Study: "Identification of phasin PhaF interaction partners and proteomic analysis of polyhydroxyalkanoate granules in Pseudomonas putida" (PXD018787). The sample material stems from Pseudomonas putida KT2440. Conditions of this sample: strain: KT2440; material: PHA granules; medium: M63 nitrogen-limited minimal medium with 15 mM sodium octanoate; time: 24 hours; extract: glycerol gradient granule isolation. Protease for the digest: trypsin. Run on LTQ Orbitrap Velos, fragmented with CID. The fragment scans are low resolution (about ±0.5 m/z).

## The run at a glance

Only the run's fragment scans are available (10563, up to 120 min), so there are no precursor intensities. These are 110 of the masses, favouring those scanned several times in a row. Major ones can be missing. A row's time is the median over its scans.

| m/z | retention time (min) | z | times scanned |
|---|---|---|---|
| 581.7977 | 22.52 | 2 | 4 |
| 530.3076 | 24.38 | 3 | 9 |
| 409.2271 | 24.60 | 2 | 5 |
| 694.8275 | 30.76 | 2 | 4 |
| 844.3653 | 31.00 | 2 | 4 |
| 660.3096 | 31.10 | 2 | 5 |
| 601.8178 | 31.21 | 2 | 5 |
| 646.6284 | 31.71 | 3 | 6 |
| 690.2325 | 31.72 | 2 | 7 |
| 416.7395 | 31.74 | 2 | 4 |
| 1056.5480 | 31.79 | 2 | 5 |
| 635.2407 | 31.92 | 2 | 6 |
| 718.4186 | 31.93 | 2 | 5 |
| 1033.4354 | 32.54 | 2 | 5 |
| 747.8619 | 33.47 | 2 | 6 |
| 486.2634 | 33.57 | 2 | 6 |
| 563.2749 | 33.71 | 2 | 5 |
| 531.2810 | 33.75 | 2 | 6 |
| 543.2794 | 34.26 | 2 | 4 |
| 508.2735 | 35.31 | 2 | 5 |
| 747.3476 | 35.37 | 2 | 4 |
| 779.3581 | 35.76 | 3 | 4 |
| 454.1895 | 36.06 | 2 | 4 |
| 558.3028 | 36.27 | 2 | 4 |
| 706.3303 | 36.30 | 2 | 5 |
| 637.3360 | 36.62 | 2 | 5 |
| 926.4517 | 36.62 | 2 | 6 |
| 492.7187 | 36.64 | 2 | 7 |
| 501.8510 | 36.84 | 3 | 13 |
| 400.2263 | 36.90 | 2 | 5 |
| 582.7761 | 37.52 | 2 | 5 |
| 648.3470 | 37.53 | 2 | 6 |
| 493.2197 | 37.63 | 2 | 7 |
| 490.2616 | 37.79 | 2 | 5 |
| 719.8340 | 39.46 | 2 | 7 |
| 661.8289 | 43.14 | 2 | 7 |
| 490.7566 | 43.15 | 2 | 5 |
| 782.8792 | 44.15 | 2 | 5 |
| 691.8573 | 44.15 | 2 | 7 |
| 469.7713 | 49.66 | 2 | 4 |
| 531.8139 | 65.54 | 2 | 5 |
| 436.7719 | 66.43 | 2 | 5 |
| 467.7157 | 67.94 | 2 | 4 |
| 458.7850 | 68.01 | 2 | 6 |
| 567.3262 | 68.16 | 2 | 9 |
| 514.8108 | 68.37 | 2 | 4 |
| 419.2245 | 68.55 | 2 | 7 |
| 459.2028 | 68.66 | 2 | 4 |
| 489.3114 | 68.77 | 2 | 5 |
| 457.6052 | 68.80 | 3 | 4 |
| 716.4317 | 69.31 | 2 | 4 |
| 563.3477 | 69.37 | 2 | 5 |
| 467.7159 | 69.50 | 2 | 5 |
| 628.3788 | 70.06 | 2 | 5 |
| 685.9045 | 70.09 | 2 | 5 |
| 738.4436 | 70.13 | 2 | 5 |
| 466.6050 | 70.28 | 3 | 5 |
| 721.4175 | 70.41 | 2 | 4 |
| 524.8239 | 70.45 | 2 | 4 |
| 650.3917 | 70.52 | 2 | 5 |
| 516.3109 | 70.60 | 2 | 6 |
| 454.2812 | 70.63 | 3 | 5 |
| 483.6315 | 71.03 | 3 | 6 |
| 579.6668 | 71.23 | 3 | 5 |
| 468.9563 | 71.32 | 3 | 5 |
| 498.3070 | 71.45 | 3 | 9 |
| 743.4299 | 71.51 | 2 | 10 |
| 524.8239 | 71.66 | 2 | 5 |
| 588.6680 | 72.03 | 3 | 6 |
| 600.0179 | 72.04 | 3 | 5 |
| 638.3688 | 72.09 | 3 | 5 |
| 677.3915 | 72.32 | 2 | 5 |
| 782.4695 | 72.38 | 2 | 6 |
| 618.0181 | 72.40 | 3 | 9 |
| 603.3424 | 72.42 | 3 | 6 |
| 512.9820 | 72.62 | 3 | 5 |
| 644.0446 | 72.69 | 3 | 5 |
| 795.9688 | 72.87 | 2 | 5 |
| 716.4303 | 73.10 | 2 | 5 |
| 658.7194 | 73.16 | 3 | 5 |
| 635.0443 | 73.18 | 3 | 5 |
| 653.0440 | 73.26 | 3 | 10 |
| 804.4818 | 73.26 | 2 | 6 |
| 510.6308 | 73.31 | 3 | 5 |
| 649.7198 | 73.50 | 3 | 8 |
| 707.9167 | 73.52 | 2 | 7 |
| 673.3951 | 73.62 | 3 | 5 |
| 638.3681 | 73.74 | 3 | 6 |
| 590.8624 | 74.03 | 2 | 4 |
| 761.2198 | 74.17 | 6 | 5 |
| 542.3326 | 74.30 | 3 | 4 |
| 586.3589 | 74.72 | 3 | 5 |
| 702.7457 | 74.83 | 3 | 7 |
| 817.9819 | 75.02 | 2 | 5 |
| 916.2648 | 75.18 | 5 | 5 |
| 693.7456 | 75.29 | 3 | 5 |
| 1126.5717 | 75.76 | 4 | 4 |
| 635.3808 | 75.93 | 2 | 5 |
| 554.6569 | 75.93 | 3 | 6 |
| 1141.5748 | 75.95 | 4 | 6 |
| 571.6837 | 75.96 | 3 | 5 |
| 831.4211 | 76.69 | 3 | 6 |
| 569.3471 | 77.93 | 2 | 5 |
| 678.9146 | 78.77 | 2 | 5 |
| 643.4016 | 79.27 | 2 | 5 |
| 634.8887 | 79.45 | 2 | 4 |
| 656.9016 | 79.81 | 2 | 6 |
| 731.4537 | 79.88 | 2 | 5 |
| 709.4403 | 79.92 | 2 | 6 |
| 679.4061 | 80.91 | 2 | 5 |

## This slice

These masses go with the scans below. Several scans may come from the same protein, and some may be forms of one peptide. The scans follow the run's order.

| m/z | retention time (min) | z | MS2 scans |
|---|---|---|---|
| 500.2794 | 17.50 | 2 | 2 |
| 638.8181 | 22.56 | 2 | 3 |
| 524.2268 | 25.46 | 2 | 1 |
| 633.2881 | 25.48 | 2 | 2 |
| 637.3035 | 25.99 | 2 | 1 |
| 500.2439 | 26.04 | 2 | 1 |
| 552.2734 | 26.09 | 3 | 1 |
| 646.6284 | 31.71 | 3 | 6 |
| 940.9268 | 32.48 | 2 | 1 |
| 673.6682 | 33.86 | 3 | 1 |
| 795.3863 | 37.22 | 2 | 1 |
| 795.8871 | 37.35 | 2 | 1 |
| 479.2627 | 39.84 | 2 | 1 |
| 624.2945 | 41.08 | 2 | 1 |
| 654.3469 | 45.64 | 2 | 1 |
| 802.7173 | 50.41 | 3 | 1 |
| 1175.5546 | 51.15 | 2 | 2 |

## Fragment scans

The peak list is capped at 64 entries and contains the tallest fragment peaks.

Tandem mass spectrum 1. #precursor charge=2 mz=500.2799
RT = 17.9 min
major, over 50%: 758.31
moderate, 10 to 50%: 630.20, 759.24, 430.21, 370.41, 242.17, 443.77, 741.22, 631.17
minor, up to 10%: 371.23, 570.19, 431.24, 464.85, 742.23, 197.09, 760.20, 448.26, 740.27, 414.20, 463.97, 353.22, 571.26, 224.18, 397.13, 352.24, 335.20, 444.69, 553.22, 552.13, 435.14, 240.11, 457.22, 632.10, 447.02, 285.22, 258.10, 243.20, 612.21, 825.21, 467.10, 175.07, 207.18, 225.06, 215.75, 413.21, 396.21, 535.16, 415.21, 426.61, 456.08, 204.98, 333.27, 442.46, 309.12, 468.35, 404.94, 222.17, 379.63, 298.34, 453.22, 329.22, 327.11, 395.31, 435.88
Sequence: LKQEAPSAR
Reliability: 0.99
Other contenders: none found
Source protein: OmpA family protein (PP_1121, Q88NT3)
Fragment assignments:
- b2-18, 224.18
- b2, 242.17
- b3-18, 352.24
- b3-17, 353.22
- b3, 370.41
- b3 isotope, 371.23
- y4, 430.21
- y4 isotope, 431.24
- y8^2+, 443.77
- b5-18, 552.13
- b5-17, 553.22
- b5, 570.19
- b5 isotope, 571.26
- y6, 630.20
- y6 isotope, 631.17
- y7-18, 740.27
- y7-17, 741.22
- y7-17 isotope, 742.23
- y7, 758.31
- y7 isotope, 759.24

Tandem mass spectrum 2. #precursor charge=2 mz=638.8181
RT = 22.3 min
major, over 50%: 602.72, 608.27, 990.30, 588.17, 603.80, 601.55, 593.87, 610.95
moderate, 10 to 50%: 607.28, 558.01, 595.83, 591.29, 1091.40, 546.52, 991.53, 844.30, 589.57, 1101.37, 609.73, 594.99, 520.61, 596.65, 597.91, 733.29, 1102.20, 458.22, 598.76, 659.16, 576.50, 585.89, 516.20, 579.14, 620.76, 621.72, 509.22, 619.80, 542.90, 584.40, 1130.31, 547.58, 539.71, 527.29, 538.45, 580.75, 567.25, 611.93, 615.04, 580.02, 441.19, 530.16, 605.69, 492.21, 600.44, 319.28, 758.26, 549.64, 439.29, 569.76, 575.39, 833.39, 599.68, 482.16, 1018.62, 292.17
Sequence: KLESSGAQGEASL
Reliability: 0.25
Other contenders: KLESSGAQGEASI (prob. 0.25); LGDIQGPTDFGR at M+1 (prob. 0.05)
Source protein: LysR family transcriptional regulator (PP_5337, Q88C46), if the peptide is right
Fragment assignments (best match):
- b4-17, 441.19
- b4, 458.22
- b5-18, 527.29
- b6-18, 584.40

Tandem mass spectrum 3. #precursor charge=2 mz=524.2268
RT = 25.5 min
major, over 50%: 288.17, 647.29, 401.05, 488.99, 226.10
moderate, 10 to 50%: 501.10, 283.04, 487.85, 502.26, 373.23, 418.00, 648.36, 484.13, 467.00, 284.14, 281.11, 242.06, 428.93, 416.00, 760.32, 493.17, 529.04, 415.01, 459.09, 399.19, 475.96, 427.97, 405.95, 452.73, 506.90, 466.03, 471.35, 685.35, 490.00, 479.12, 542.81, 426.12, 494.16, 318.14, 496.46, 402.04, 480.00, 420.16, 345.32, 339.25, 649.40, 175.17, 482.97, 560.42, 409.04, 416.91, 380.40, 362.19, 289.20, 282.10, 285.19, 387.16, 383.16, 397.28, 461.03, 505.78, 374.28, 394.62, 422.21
Sequence: DGDLQPSC[Carbamidomethyl]R
Reliability: 0.95
Other contenders: none found
Source protein: Glycosyl transferase (PP_3135, Q88I66)
Fragment assignments:
- y1, 175.17
- b3, 288.17
- b4-18, 383.16
- b4, 401.05
- b4 isotope, 402.04
- y3, 422.21
- b5, 529.04
- y5, 647.29
- y5 isotope, 648.36
- y6, 760.32

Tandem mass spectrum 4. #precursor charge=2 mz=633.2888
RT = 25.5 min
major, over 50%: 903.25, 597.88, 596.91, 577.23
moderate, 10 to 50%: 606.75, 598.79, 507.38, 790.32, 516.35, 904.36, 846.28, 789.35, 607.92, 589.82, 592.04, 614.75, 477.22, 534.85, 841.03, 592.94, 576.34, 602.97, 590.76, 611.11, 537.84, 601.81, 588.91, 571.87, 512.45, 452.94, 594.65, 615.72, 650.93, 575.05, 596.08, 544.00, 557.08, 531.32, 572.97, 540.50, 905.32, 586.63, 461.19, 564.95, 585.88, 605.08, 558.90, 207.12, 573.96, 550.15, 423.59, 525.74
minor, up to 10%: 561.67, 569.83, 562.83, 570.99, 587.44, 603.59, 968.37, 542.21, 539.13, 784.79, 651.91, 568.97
Sequence: AYQGGPDTTEAR
Reliability: 0.99
Other contenders: none found
Source protein: peptidoglycan glycosyltransferase (PP_1058, Q88NZ5)
Fragment assignments:
- a2, 207.12
- b5, 477.22
- y10^2+, 516.35
- y5, 577.23
- y11^2+, 597.88
- y7, 789.35
- b8, 790.32
- y8, 846.28
- y9, 903.25
- y9 isotope, 904.36

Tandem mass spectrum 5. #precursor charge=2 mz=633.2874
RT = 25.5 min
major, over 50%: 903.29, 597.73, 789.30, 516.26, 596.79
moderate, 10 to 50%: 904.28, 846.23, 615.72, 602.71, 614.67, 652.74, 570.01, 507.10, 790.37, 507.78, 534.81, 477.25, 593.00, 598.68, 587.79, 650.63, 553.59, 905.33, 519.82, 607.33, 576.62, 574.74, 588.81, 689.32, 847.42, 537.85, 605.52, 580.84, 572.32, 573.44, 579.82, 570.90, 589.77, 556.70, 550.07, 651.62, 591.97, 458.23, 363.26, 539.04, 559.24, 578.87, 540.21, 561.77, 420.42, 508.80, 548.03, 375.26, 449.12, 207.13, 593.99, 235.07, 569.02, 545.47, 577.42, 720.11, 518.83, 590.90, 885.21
The same precursor as scan 4 and at about the same time. Shared peaks include scan 4's b5, y7, y8, y9, y10^2+ and y11^2+.
Sequence: AYQGGPDTTEAR
Reliability: 0.99
Other contenders: none found
Source protein: peptidoglycan glycosyltransferase (PP_1058, Q88NZ5)
Fragment assignments:
- a2, 207.13
- b2, 235.07
- b3, 363.26
- y3, 375.26
- a5, 449.12
- y4-18, 458.23
- b5, 477.25
- y10^2+, 516.26
- y5-18, 559.24
- y11^2+, 597.73
- b7, 689.32
- y7, 789.30
- y8, 846.23
- y8 isotope, 847.42
- y9, 903.29
- y9 isotope, 904.28

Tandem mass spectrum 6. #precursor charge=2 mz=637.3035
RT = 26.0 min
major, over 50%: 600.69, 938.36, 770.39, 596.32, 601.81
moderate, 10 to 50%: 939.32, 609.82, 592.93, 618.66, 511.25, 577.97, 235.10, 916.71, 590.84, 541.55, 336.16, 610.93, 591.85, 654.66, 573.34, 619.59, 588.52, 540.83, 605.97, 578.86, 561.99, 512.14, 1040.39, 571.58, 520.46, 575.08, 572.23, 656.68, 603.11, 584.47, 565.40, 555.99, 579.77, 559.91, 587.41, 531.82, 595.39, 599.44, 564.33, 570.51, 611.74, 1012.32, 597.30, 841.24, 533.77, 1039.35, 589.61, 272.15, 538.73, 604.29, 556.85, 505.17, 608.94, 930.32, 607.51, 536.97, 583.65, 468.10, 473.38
Sequence: SM[Oxidation]TPAPAEASAPK
Reliability: 0.90
Other contenders: none found
Source protein: Alpha-2-macroglobulin (yfhM, Q88QC4)
Fragment assignments:
- b2, 235.10
- b3, 336.16
- y5, 473.38
- y11^2+, 520.46
- y8, 770.39
- y10, 938.36
- y10 isotope, 939.32

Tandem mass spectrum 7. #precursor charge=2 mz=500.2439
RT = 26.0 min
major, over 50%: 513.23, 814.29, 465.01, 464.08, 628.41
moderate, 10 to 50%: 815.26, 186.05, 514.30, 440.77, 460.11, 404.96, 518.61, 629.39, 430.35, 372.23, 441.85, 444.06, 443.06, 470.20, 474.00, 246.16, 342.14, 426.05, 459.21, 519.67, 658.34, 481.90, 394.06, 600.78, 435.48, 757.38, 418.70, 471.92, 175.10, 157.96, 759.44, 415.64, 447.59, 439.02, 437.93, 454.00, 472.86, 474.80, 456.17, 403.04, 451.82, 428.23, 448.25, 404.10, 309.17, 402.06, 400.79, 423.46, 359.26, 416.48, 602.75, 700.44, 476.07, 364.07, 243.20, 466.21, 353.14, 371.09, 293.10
Sequence: [Gln->pyro-Glu]-QGDSAGAALAR
Reliability: 0.99
Other contenders: none found
Source protein: Uncharacterized protein (PP_4682, Q88DY6)
Fragment assignments:
- y1, 175.10
- y2, 246.16
- b4-18, 353.14
- y3, 359.26
- b4, 371.09
- y4, 430.35

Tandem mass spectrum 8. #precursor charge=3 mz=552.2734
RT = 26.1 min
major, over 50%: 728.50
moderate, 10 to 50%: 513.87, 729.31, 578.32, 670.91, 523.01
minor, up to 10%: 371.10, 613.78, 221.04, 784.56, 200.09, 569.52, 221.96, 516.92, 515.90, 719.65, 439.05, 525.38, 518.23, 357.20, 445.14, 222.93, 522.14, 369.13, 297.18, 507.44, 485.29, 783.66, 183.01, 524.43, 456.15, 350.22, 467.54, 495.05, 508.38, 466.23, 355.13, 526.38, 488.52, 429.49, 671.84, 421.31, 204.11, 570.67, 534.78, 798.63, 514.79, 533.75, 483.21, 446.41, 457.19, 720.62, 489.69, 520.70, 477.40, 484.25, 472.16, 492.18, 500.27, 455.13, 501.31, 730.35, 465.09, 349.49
Sequence: AQDNAEGGAVRPDQVK
Reliability: 0.99
Other contenders: none found
Source protein: Alpha-2-macroglobulin (yfhM, Q88QC4)
Fragment assignments:
- b2, 200.09
- y10^2+, 513.87
- y15-18^3+ or y15-17^3+, 523.01
- y11^2+, 578.32
- y12^2+, 613.78
- y13^2+, 670.91
- y14^2+, 728.50

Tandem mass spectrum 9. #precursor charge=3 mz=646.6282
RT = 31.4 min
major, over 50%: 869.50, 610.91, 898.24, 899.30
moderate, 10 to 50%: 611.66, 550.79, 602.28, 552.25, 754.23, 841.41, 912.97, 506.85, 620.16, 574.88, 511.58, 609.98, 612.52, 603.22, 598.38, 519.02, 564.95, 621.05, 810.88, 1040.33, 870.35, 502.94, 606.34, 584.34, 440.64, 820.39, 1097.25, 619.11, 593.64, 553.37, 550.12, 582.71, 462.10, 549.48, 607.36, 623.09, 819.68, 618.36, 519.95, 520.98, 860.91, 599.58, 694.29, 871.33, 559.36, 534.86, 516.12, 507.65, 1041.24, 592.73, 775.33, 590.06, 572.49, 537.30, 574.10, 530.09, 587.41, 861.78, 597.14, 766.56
Sequence: LSVSGH[Carbamidomethyl]TDSVGSDSYNQK
Reliability: 0.30
Other contenders: LSVSGHTD[Carbamidomethyl]SVGSDSYNQK (prob. 0.10)
Same sequence; the site is what is uncertain.
Source protein: OmpA family protein (PP_1121, Q88NT3), if the peptide is right
Fragment assignments (best match):
- b11^2+, 549.48
- y4, 552.25
- y4 isotope, 553.37
- b12^2+, 592.73
- y6, 754.23
- b15^2+, 775.33
- y15^2+, 819.68
- y7, 841.41
- y16^2+, 869.50
- y8, 898.24
- y17^2+, 912.97
- b10, 1040.33
- b10 isotope, 1041.24

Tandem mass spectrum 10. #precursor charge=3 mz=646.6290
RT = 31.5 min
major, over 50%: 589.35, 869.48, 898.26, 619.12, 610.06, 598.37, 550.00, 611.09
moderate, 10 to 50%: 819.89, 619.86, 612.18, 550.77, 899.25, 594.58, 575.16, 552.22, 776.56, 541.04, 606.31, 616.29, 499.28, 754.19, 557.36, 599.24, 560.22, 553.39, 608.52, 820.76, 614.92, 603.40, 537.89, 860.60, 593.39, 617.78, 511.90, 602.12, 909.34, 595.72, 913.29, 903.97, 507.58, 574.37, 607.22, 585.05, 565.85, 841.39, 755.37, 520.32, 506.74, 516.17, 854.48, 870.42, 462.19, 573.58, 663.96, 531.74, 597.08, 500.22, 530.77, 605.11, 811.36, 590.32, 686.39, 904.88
Sequence: LSVSGH[Carbamidomethyl]TDSVGSDSYNQK
Reliability: 0.55
Other contenders: LSVSGHTD[Carbamidomethyl]SVGSDSYNQK (prob. 0.20)
Same sequence; the site is what is uncertain.
Source protein: OmpA family protein (PP_1121, Q88NT3), if the peptide is right
Fragment assignments (best match):
- y9^2+, 499.28
- y4, 552.22
- y6, 754.19
- y6 isotope, 755.37
- y15^2+, 819.89
- y7, 841.39
- y16^2+, 869.48
- y8, 898.26
- y8 isotope, 899.25

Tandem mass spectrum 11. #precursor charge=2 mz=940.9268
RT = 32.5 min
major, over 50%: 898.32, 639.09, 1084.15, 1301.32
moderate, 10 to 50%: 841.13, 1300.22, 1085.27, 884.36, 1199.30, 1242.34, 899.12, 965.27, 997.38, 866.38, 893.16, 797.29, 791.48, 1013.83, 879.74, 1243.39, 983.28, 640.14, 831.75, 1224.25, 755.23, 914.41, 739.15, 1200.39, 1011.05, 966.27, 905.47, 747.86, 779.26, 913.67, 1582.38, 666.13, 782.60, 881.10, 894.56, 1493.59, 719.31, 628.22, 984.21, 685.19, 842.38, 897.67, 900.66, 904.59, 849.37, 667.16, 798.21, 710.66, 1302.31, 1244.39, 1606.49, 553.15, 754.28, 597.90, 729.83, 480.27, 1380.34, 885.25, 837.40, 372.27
Sequence: LSVSGHTDSVGSDSYNQK
Reliability: 0.99
Other contenders: none found
Source protein: OmpA family protein (PP_1121, Q88NT3)
Fragment assignments:
- a6, 553.15
- y5, 639.09
- y5 isotope, 640.14
- y13^2+, 719.31
- y14^2+, 747.86
- y6, 754.28
- b8-18, 779.26
- y15^2+, 791.48
- b8, 797.29
- b8 isotope, 798.21
- y7, 841.13
- y8-17, 881.10
- b9 or y17^2+, 884.36
- y8, 898.32
- y8 isotope, 899.12
- b10-18, 965.27
- b10-18 isotope, 966.27
- b10, 983.28
- b10 isotope, 984.21
- y9, 997.38
- y10, 1084.15
- y10 isotope, 1085.27
- y11, 1199.30
- y11 isotope, 1200.39
- b13-18, 1224.25
- b13, 1242.34
- b13 isotope, 1243.39
- y12, 1300.22
- b16, 1606.49

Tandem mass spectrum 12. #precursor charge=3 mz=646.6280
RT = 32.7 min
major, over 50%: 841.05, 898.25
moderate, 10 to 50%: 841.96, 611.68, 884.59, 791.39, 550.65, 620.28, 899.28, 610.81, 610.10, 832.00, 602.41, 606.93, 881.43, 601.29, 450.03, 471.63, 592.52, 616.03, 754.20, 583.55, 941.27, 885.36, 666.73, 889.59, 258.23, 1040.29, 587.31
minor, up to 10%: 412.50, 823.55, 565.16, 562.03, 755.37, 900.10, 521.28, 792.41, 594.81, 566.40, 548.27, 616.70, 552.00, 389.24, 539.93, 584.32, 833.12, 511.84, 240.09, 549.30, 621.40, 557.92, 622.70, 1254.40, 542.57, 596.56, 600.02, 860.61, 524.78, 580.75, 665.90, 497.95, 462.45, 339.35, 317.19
Against scan 11, this peptide measures about 57.02 Da heavier. The peaks in common include that scan's y6, y8 and y15^2+. Shifted by that mass: scan 11's b10 to 1040.29.
Sequence: [Carbamidomethyl]-LSVSGHTDSVGSDSYNQK
Reliability: 0.85
Other contenders: none found
Source protein: OmpA family protein (PP_1121, Q88NT3)
Fragment assignments:
- b2-18, 240.09
- y3, 389.24
- b9^2+, 471.63
- b10-18^2+, 511.84
- y10^2+, 542.57
- y4, 552.00
- b12^2+, 592.52
- y11^2+, 600.02
- b6-18, 620.28
- b6-18 isotope, 621.40
- y6, 754.20
- y15^2+, 791.39
- y16^2+ or y7, 841.05
- y17^2+, 884.59
- y8, 898.25
- y8 isotope, 899.28
- b9, 941.27
- b10, 1040.29

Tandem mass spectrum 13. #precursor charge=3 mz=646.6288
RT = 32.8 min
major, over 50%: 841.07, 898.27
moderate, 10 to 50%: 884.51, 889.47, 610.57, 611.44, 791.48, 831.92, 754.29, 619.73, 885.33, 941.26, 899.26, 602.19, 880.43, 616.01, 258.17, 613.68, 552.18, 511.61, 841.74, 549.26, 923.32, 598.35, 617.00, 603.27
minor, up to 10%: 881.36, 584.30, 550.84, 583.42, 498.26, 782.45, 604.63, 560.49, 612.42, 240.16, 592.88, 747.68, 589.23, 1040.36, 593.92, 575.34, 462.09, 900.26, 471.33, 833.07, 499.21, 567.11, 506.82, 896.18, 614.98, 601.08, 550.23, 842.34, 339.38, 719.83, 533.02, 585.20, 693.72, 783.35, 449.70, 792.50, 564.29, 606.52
The same precursor as scan 12 and at about the same time. Recurring here: that scan's b9^2+, b10, b12^2+, y4, y6, y8, y15^2+ and y17^2+.
Sequence: [Carbamidomethyl]-LSVSGHTDSVGSDSYNQK
Reliability: 0.85
Other contenders: none found
Source protein: OmpA family protein (PP_1121, Q88NT3)
Fragment assignments:
- b2, 258.17
- y8^2+, 449.70
- b9^2+, 471.33
- b11^2+, 549.26
- y4, 552.18
- b12^2+, 592.88
- b14^2+, 693.72
- y14^2+, 747.68
- y6, 754.29
- y15-18^2+, 782.45
- y15^2+, 791.48
- y16^2+ or y7, 841.07
- y17^2+, 884.51
- y8, 898.27
- y8 isotope, 899.26
- b9-18, 923.32
- b9, 941.26
- b10, 1040.36

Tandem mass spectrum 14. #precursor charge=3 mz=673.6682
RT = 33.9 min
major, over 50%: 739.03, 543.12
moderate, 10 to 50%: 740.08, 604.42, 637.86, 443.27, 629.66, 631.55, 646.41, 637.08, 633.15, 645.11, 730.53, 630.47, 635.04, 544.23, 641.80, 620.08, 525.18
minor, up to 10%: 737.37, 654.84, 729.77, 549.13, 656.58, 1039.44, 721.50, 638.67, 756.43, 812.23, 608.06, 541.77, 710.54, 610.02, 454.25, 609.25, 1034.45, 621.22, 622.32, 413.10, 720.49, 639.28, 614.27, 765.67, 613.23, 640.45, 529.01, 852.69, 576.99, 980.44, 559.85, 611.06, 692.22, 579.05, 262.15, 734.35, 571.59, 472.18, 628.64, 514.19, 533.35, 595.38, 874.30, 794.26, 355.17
Sequence: AAEEAAPATPAPTTPAEPAKQ
Reliability: 0.90
Other contenders: none found
Source protein: Lipoprotein (PP_5661, A0A140FWL3)
Fragment assignments:
- y4, 443.27
- b5, 472.18
- b6-18, 525.18
- b6, 543.12
- b6 isotope, 544.23
- y12^2+, 604.42
- y13^2+, 654.84
- y15-18^2+, 729.77
- y15^2+, 739.03
- b9-18, 794.26
- b9, 812.23
- y18^2+, 874.30
- b11, 980.44
- y10, 1039.44

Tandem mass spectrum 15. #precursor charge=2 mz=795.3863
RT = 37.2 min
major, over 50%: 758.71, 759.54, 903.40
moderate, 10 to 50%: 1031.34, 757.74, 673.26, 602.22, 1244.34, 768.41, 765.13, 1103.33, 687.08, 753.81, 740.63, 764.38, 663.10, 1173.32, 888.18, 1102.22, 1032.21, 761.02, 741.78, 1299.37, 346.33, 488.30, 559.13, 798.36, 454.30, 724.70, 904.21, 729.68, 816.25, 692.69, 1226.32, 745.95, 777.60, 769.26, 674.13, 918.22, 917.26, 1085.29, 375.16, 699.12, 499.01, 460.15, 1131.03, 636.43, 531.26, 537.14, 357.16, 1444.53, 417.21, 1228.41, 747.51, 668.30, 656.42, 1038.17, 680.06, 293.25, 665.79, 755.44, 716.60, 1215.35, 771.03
Sequence: SSAELAQETANAAAQK
Reliability: 0.99
Other contenders: none found
Source protein: histidine kinase (PP_3420, Q88HE0)
Fragment assignments:
- b4, 375.16
- y4, 417.21
- a5, 460.15
- y5 or b5, 488.30
- a6, 531.26
- b6, 559.13
- y6, 602.22
- y7, 673.26
- y7 isotope, 674.13
- b7, 687.08
- b8-18, 798.36
- b8, 816.25
- y9, 903.40
- y9 isotope, 904.21
- b9, 917.26
- y10, 1031.34
- y10 isotope, 1032.21
- b11-17 or y11-17, 1085.29
- b11 or y11, 1102.22
- b12, 1173.32
- y12, 1215.35
- b13-18, 1226.32
- b13, 1244.34

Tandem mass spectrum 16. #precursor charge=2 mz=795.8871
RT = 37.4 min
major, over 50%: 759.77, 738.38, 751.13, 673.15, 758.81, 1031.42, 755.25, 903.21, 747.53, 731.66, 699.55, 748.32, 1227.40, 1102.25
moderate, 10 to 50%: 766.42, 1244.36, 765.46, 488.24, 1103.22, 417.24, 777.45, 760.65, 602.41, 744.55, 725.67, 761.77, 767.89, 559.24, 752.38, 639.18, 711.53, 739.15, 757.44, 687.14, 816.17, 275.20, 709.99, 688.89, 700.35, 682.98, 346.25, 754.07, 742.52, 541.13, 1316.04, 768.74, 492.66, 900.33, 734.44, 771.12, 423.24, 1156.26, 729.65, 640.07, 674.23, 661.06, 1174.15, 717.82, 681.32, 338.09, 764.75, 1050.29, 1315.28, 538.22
Sequence: SSAELAQETANAAAQK at M+1
Reliability: 0.99
Other contenders: none found
Source protein: histidine kinase (PP_3420, Q88HE0)
Fragment assignments:
- y2, 275.20
- y3, 346.25
- y4, 417.24
- y5 or b5, 488.24
- b6-18, 541.13
- b6, 559.24
- y6, 602.41
- y7, 673.15
- y7 isotope, 674.23
- b7, 687.14
- b8, 816.17
- b9-17, 900.33
- y9, 903.21
- y10, 1031.42
- y11 or b11, 1102.25
- b12-17, 1156.26
- b13, 1244.36
- b14, 1315.28

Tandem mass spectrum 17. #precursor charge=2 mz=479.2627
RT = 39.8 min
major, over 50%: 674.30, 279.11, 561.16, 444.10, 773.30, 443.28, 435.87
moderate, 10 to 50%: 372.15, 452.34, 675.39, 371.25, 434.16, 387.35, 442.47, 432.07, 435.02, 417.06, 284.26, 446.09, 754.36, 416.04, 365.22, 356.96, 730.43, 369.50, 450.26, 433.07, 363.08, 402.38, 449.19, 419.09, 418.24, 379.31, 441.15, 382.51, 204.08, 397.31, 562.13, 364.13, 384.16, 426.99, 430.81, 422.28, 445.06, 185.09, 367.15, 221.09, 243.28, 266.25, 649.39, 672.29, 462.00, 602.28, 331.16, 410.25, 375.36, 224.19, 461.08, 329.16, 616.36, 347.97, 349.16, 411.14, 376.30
Sequence: SPVIELDGK
Reliability: 0.99
Other contenders: none found
Source protein: Glutathione S-transferase family protein (PP_2474, Q88K19)
Fragment assignments:
- b2, 185.09
- y2, 204.08
- y7^2+, 387.35
- y4, 432.07
- y8^2+, 435.87
- y5, 561.16
- y5 isotope, 562.13
- y6, 674.30
- y6 isotope, 675.39
- b7, 754.36
- y7, 773.30

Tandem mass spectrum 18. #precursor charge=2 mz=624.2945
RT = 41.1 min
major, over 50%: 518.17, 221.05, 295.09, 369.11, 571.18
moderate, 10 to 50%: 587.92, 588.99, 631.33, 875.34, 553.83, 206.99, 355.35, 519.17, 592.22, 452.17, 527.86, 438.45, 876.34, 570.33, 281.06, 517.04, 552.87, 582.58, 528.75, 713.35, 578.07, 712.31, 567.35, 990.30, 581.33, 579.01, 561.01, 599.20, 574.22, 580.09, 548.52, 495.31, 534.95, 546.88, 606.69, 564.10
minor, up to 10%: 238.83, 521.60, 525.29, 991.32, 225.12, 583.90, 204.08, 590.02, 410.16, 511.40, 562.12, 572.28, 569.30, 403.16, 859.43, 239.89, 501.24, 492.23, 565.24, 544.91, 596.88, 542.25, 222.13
Sequence: EQDPFIDAQGK
Reliability: 0.99
Other contenders: none found
Source protein: Orotate phosphoribosyltransferase (PP_5293, Q88C90)
Fragment assignments:
- y2, 204.08
- y4, 403.16
- y8^2+, 438.45
- b4-18, 452.17
- y5-17, 501.24
- y5, 518.17
- y5 isotope, 519.17
- b5-18, 599.20
- y6, 631.33
- b6-18, 712.31
- b6-17, 713.35
- y8, 875.34
- y8 isotope, 876.34
- y9, 990.30
- y9 isotope, 991.32

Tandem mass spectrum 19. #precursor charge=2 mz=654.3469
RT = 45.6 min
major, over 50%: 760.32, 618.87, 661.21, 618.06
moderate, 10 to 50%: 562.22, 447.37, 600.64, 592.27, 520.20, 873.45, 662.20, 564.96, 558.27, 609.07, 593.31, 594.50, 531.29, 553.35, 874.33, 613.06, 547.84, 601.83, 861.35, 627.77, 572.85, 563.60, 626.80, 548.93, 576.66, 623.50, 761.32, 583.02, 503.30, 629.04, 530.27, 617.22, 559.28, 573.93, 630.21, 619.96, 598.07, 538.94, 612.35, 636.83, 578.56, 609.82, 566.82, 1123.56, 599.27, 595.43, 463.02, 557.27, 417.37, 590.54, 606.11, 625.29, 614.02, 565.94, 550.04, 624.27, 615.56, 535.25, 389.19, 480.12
Sequence: LASYLVVDNASR
Reliability: 0.99
Other contenders: none found
Source protein: Glycosyl transferase (PP_3135, Q88I66)
Fragment assignments:
- y4, 447.37
- a5, 520.20
- b5-18, 530.27
- y5, 562.22
- y6, 661.21
- y6 isotope, 662.20
- y7, 760.32
- y7 isotope, 761.32
- b8, 861.35
- y8, 873.45
- y8 isotope, 874.33
- y10, 1123.56

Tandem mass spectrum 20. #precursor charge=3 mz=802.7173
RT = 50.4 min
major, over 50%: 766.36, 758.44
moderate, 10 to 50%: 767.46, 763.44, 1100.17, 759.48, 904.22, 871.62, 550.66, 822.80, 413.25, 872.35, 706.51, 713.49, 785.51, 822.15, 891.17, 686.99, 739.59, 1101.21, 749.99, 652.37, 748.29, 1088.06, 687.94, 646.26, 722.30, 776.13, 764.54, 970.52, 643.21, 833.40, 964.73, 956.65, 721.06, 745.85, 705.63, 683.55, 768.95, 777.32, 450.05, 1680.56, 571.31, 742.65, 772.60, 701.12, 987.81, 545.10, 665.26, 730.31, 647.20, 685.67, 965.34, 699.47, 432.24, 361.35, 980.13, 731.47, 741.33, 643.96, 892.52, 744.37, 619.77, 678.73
Sequence: [Carbamidomethyl]-SSFVSVVGAGETQPVADNATAEGR
Reliability: 0.45
Other contenders: none found
Source protein: OmpA family protein (PP_1121, Q88NT3), if the peptide is right
Fragment assignments:
- y4, 432.24
- a4, 450.05
- y11^2+, 550.66
- y13^2+, 665.26
- y7-17, 701.12
- b15-18^2+, 742.65
- y15^2+, 758.44
- b7, 763.44
- b7 isotope, 764.54
- y17^2+, 822.80
- y8, 833.40
- y18^2+, 871.62
- b9, 891.17
- y9, 904.22
- y20^2+, 964.73
- b20^2+, 987.81
- y22^2+ or b22^2+, 1088.06
- y11, 1100.17
- y11 isotope, 1101.21

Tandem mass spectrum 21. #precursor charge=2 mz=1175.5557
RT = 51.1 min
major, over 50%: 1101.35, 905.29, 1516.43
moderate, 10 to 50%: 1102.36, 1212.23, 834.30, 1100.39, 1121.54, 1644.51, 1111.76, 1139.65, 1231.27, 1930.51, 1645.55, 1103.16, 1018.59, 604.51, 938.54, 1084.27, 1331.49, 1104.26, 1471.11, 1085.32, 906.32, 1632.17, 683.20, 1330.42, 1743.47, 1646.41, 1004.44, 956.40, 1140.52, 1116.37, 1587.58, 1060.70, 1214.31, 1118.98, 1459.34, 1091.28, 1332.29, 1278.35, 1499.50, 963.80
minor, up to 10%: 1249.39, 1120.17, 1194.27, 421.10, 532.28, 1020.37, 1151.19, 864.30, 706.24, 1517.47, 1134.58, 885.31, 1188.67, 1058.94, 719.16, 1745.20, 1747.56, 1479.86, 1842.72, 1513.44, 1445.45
Sequence: SSFVSVVGAGETQPVADN[Deamidated]ATAEGR
Reliability: 0.95
Other contenders: none found
Source protein: OmpA family protein (PP_1121, Q88NT3)
Fragment assignments:
- b4, 421.10
- b7, 706.24
- y7, 719.16
- y8 or b9, 834.30
- y9, 905.29
- y9 isotope, 906.32
- y20-18^2+, 956.40
- y10, 1004.44
- b11, 1020.37
- y11-17, 1084.27
- y11-17 isotope, 1085.32
- y11, 1101.35
- y11 isotope, 1102.36
- b12, 1121.54
- b13, 1249.39
- y13, 1330.42
- b15, 1445.45
- y14, 1459.34
- y15-17 or b16-17, 1499.50
- y15, 1516.43
- y15 isotope, 1517.47
- y16, 1587.58
- y17, 1644.51
- y17 isotope, 1645.55
- y18, 1743.47
- y19, 1842.72

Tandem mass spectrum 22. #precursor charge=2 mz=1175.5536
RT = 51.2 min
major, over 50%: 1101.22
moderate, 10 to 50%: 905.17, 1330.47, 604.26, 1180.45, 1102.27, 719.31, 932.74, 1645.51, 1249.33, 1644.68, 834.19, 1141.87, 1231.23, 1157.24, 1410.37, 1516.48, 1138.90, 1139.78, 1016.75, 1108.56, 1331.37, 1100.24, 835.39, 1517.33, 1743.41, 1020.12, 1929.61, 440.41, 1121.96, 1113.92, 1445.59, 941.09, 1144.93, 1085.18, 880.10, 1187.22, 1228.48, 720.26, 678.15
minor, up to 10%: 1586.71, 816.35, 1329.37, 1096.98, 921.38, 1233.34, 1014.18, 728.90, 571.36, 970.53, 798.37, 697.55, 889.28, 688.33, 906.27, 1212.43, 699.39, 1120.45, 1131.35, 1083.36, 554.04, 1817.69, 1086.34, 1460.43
Same precursor as scan 21 and at about the same time. Shared peaks include scan 21's b13, b15, y7, y9, y11, y13, y17 and y18.
Sequence: SSFVSVVGAGETQPVADN[Deamidated]ATAEGR
Reliability: 0.98
Other contenders: none found
Source protein: OmpA family protein (PP_1121, Q88NT3)
Fragment assignments:
- y6, 604.26
- a7, 678.15
- b7-18, 688.33
- y7, 719.31
- y7 isotope, 720.26
- y8 or b9, 834.19
- y9, 905.17
- y9 isotope, 906.27
- b11, 1020.12
- y11-18, 1083.36
- y11, 1101.22
- y11 isotope, 1102.27
- y12-17, 1212.43
- b13, 1249.33
- b14-17, 1329.37
- y13, 1330.47
- y13 isotope, 1331.37
- b15, 1445.59
- y15 or b16, 1516.48
- y17, 1644.68
- y17 isotope, 1645.51
- y18, 1743.41
- b19, 1817.69
- y20, 1929.61

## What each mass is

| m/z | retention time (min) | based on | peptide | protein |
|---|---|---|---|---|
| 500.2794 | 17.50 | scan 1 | LKQEAPSAR | OmpA family protein (Q88NT3) |
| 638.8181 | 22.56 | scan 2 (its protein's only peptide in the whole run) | KLESSGAQGEASL (only a guess) | LysR family transcriptional regulator (Q88C46), if the peptide is right (rests on one peptide) |
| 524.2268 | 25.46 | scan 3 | DGDLQPSC[Carbamidomethyl]R | Glycosyl transferase (Q88I66) |
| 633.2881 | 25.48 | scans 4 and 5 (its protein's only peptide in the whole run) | AYQGGPDTTEAR | peptidoglycan glycosyltransferase (Q88NZ5) (rests on one peptide) |
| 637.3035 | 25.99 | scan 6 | SM[Oxidation]TPAPAEASAPK | yfhM |
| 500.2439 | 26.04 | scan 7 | [Gln->pyro-Glu]-QGDSAGAALAR | Uncharacterized protein (Q88DY6) |
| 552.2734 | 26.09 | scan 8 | AQDNAEGGAVRPDQVK | yfhM |
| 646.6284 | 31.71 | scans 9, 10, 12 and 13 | [Carbamidomethyl]-LSVSGHTDSVGSDSYNQK | OmpA family protein (Q88NT3) |
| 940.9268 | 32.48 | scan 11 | LSVSGHTDSVGSDSYNQK | OmpA family protein (Q88NT3) |
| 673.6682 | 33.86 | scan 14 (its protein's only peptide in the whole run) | AAEEAAPATPAPTTPAEPAKQ | Lipoprotein (A0A140FWL3) (rests on one peptide) |
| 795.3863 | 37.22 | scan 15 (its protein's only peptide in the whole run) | SSAELAQETANAAAQK | histidine kinase (Q88HE0) (rests on one peptide) |
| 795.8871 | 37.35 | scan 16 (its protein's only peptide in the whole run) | SSAELAQETANAAAQK at M+1 | histidine kinase (Q88HE0) (rests on one peptide) |
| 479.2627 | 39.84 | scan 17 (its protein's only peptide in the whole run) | SPVIELDGK | Glutathione S-transferase family protein (Q88K19) (rests on one peptide) |
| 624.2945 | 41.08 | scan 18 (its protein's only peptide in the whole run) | EQDPFIDAQGK | Orotate phosphoribosyltransferase (Q88C90) (rests on one peptide) |
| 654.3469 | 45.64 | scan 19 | LASYLVVDNASR | Glycosyl transferase (Q88I66) |
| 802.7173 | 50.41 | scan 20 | [Carbamidomethyl]-SSFVSVVGAGETQPVADNATAEGR (only a guess) | OmpA family protein (Q88NT3), if the peptide is right |
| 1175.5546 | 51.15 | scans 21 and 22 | SSFVSVVGAGETQPVADN[Deamidated]ATAEGR | OmpA family protein (Q88NT3) |

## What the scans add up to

- Scans 1, 11, 12, 13, 21 and 22: 3 peptides of OmpA family protein (PP_1121, Q88NT3). These scans cover residues 148-174 and 195-218 of its 230 residues. Scans 9, 10 and 20 may belong here too.
- Scans 3 and 19: 2 peptides of Glycosyl transferase (PP_3135, Q88I66). These scans cover residues 34-45 and 124-132 of its 318 residues.
- Scans 6 and 8: 2 peptides of Alpha-2-macroglobulin (yfhM, Q88QC4). These scans cover residues 32-44 and 724-739 of its 1633 residues.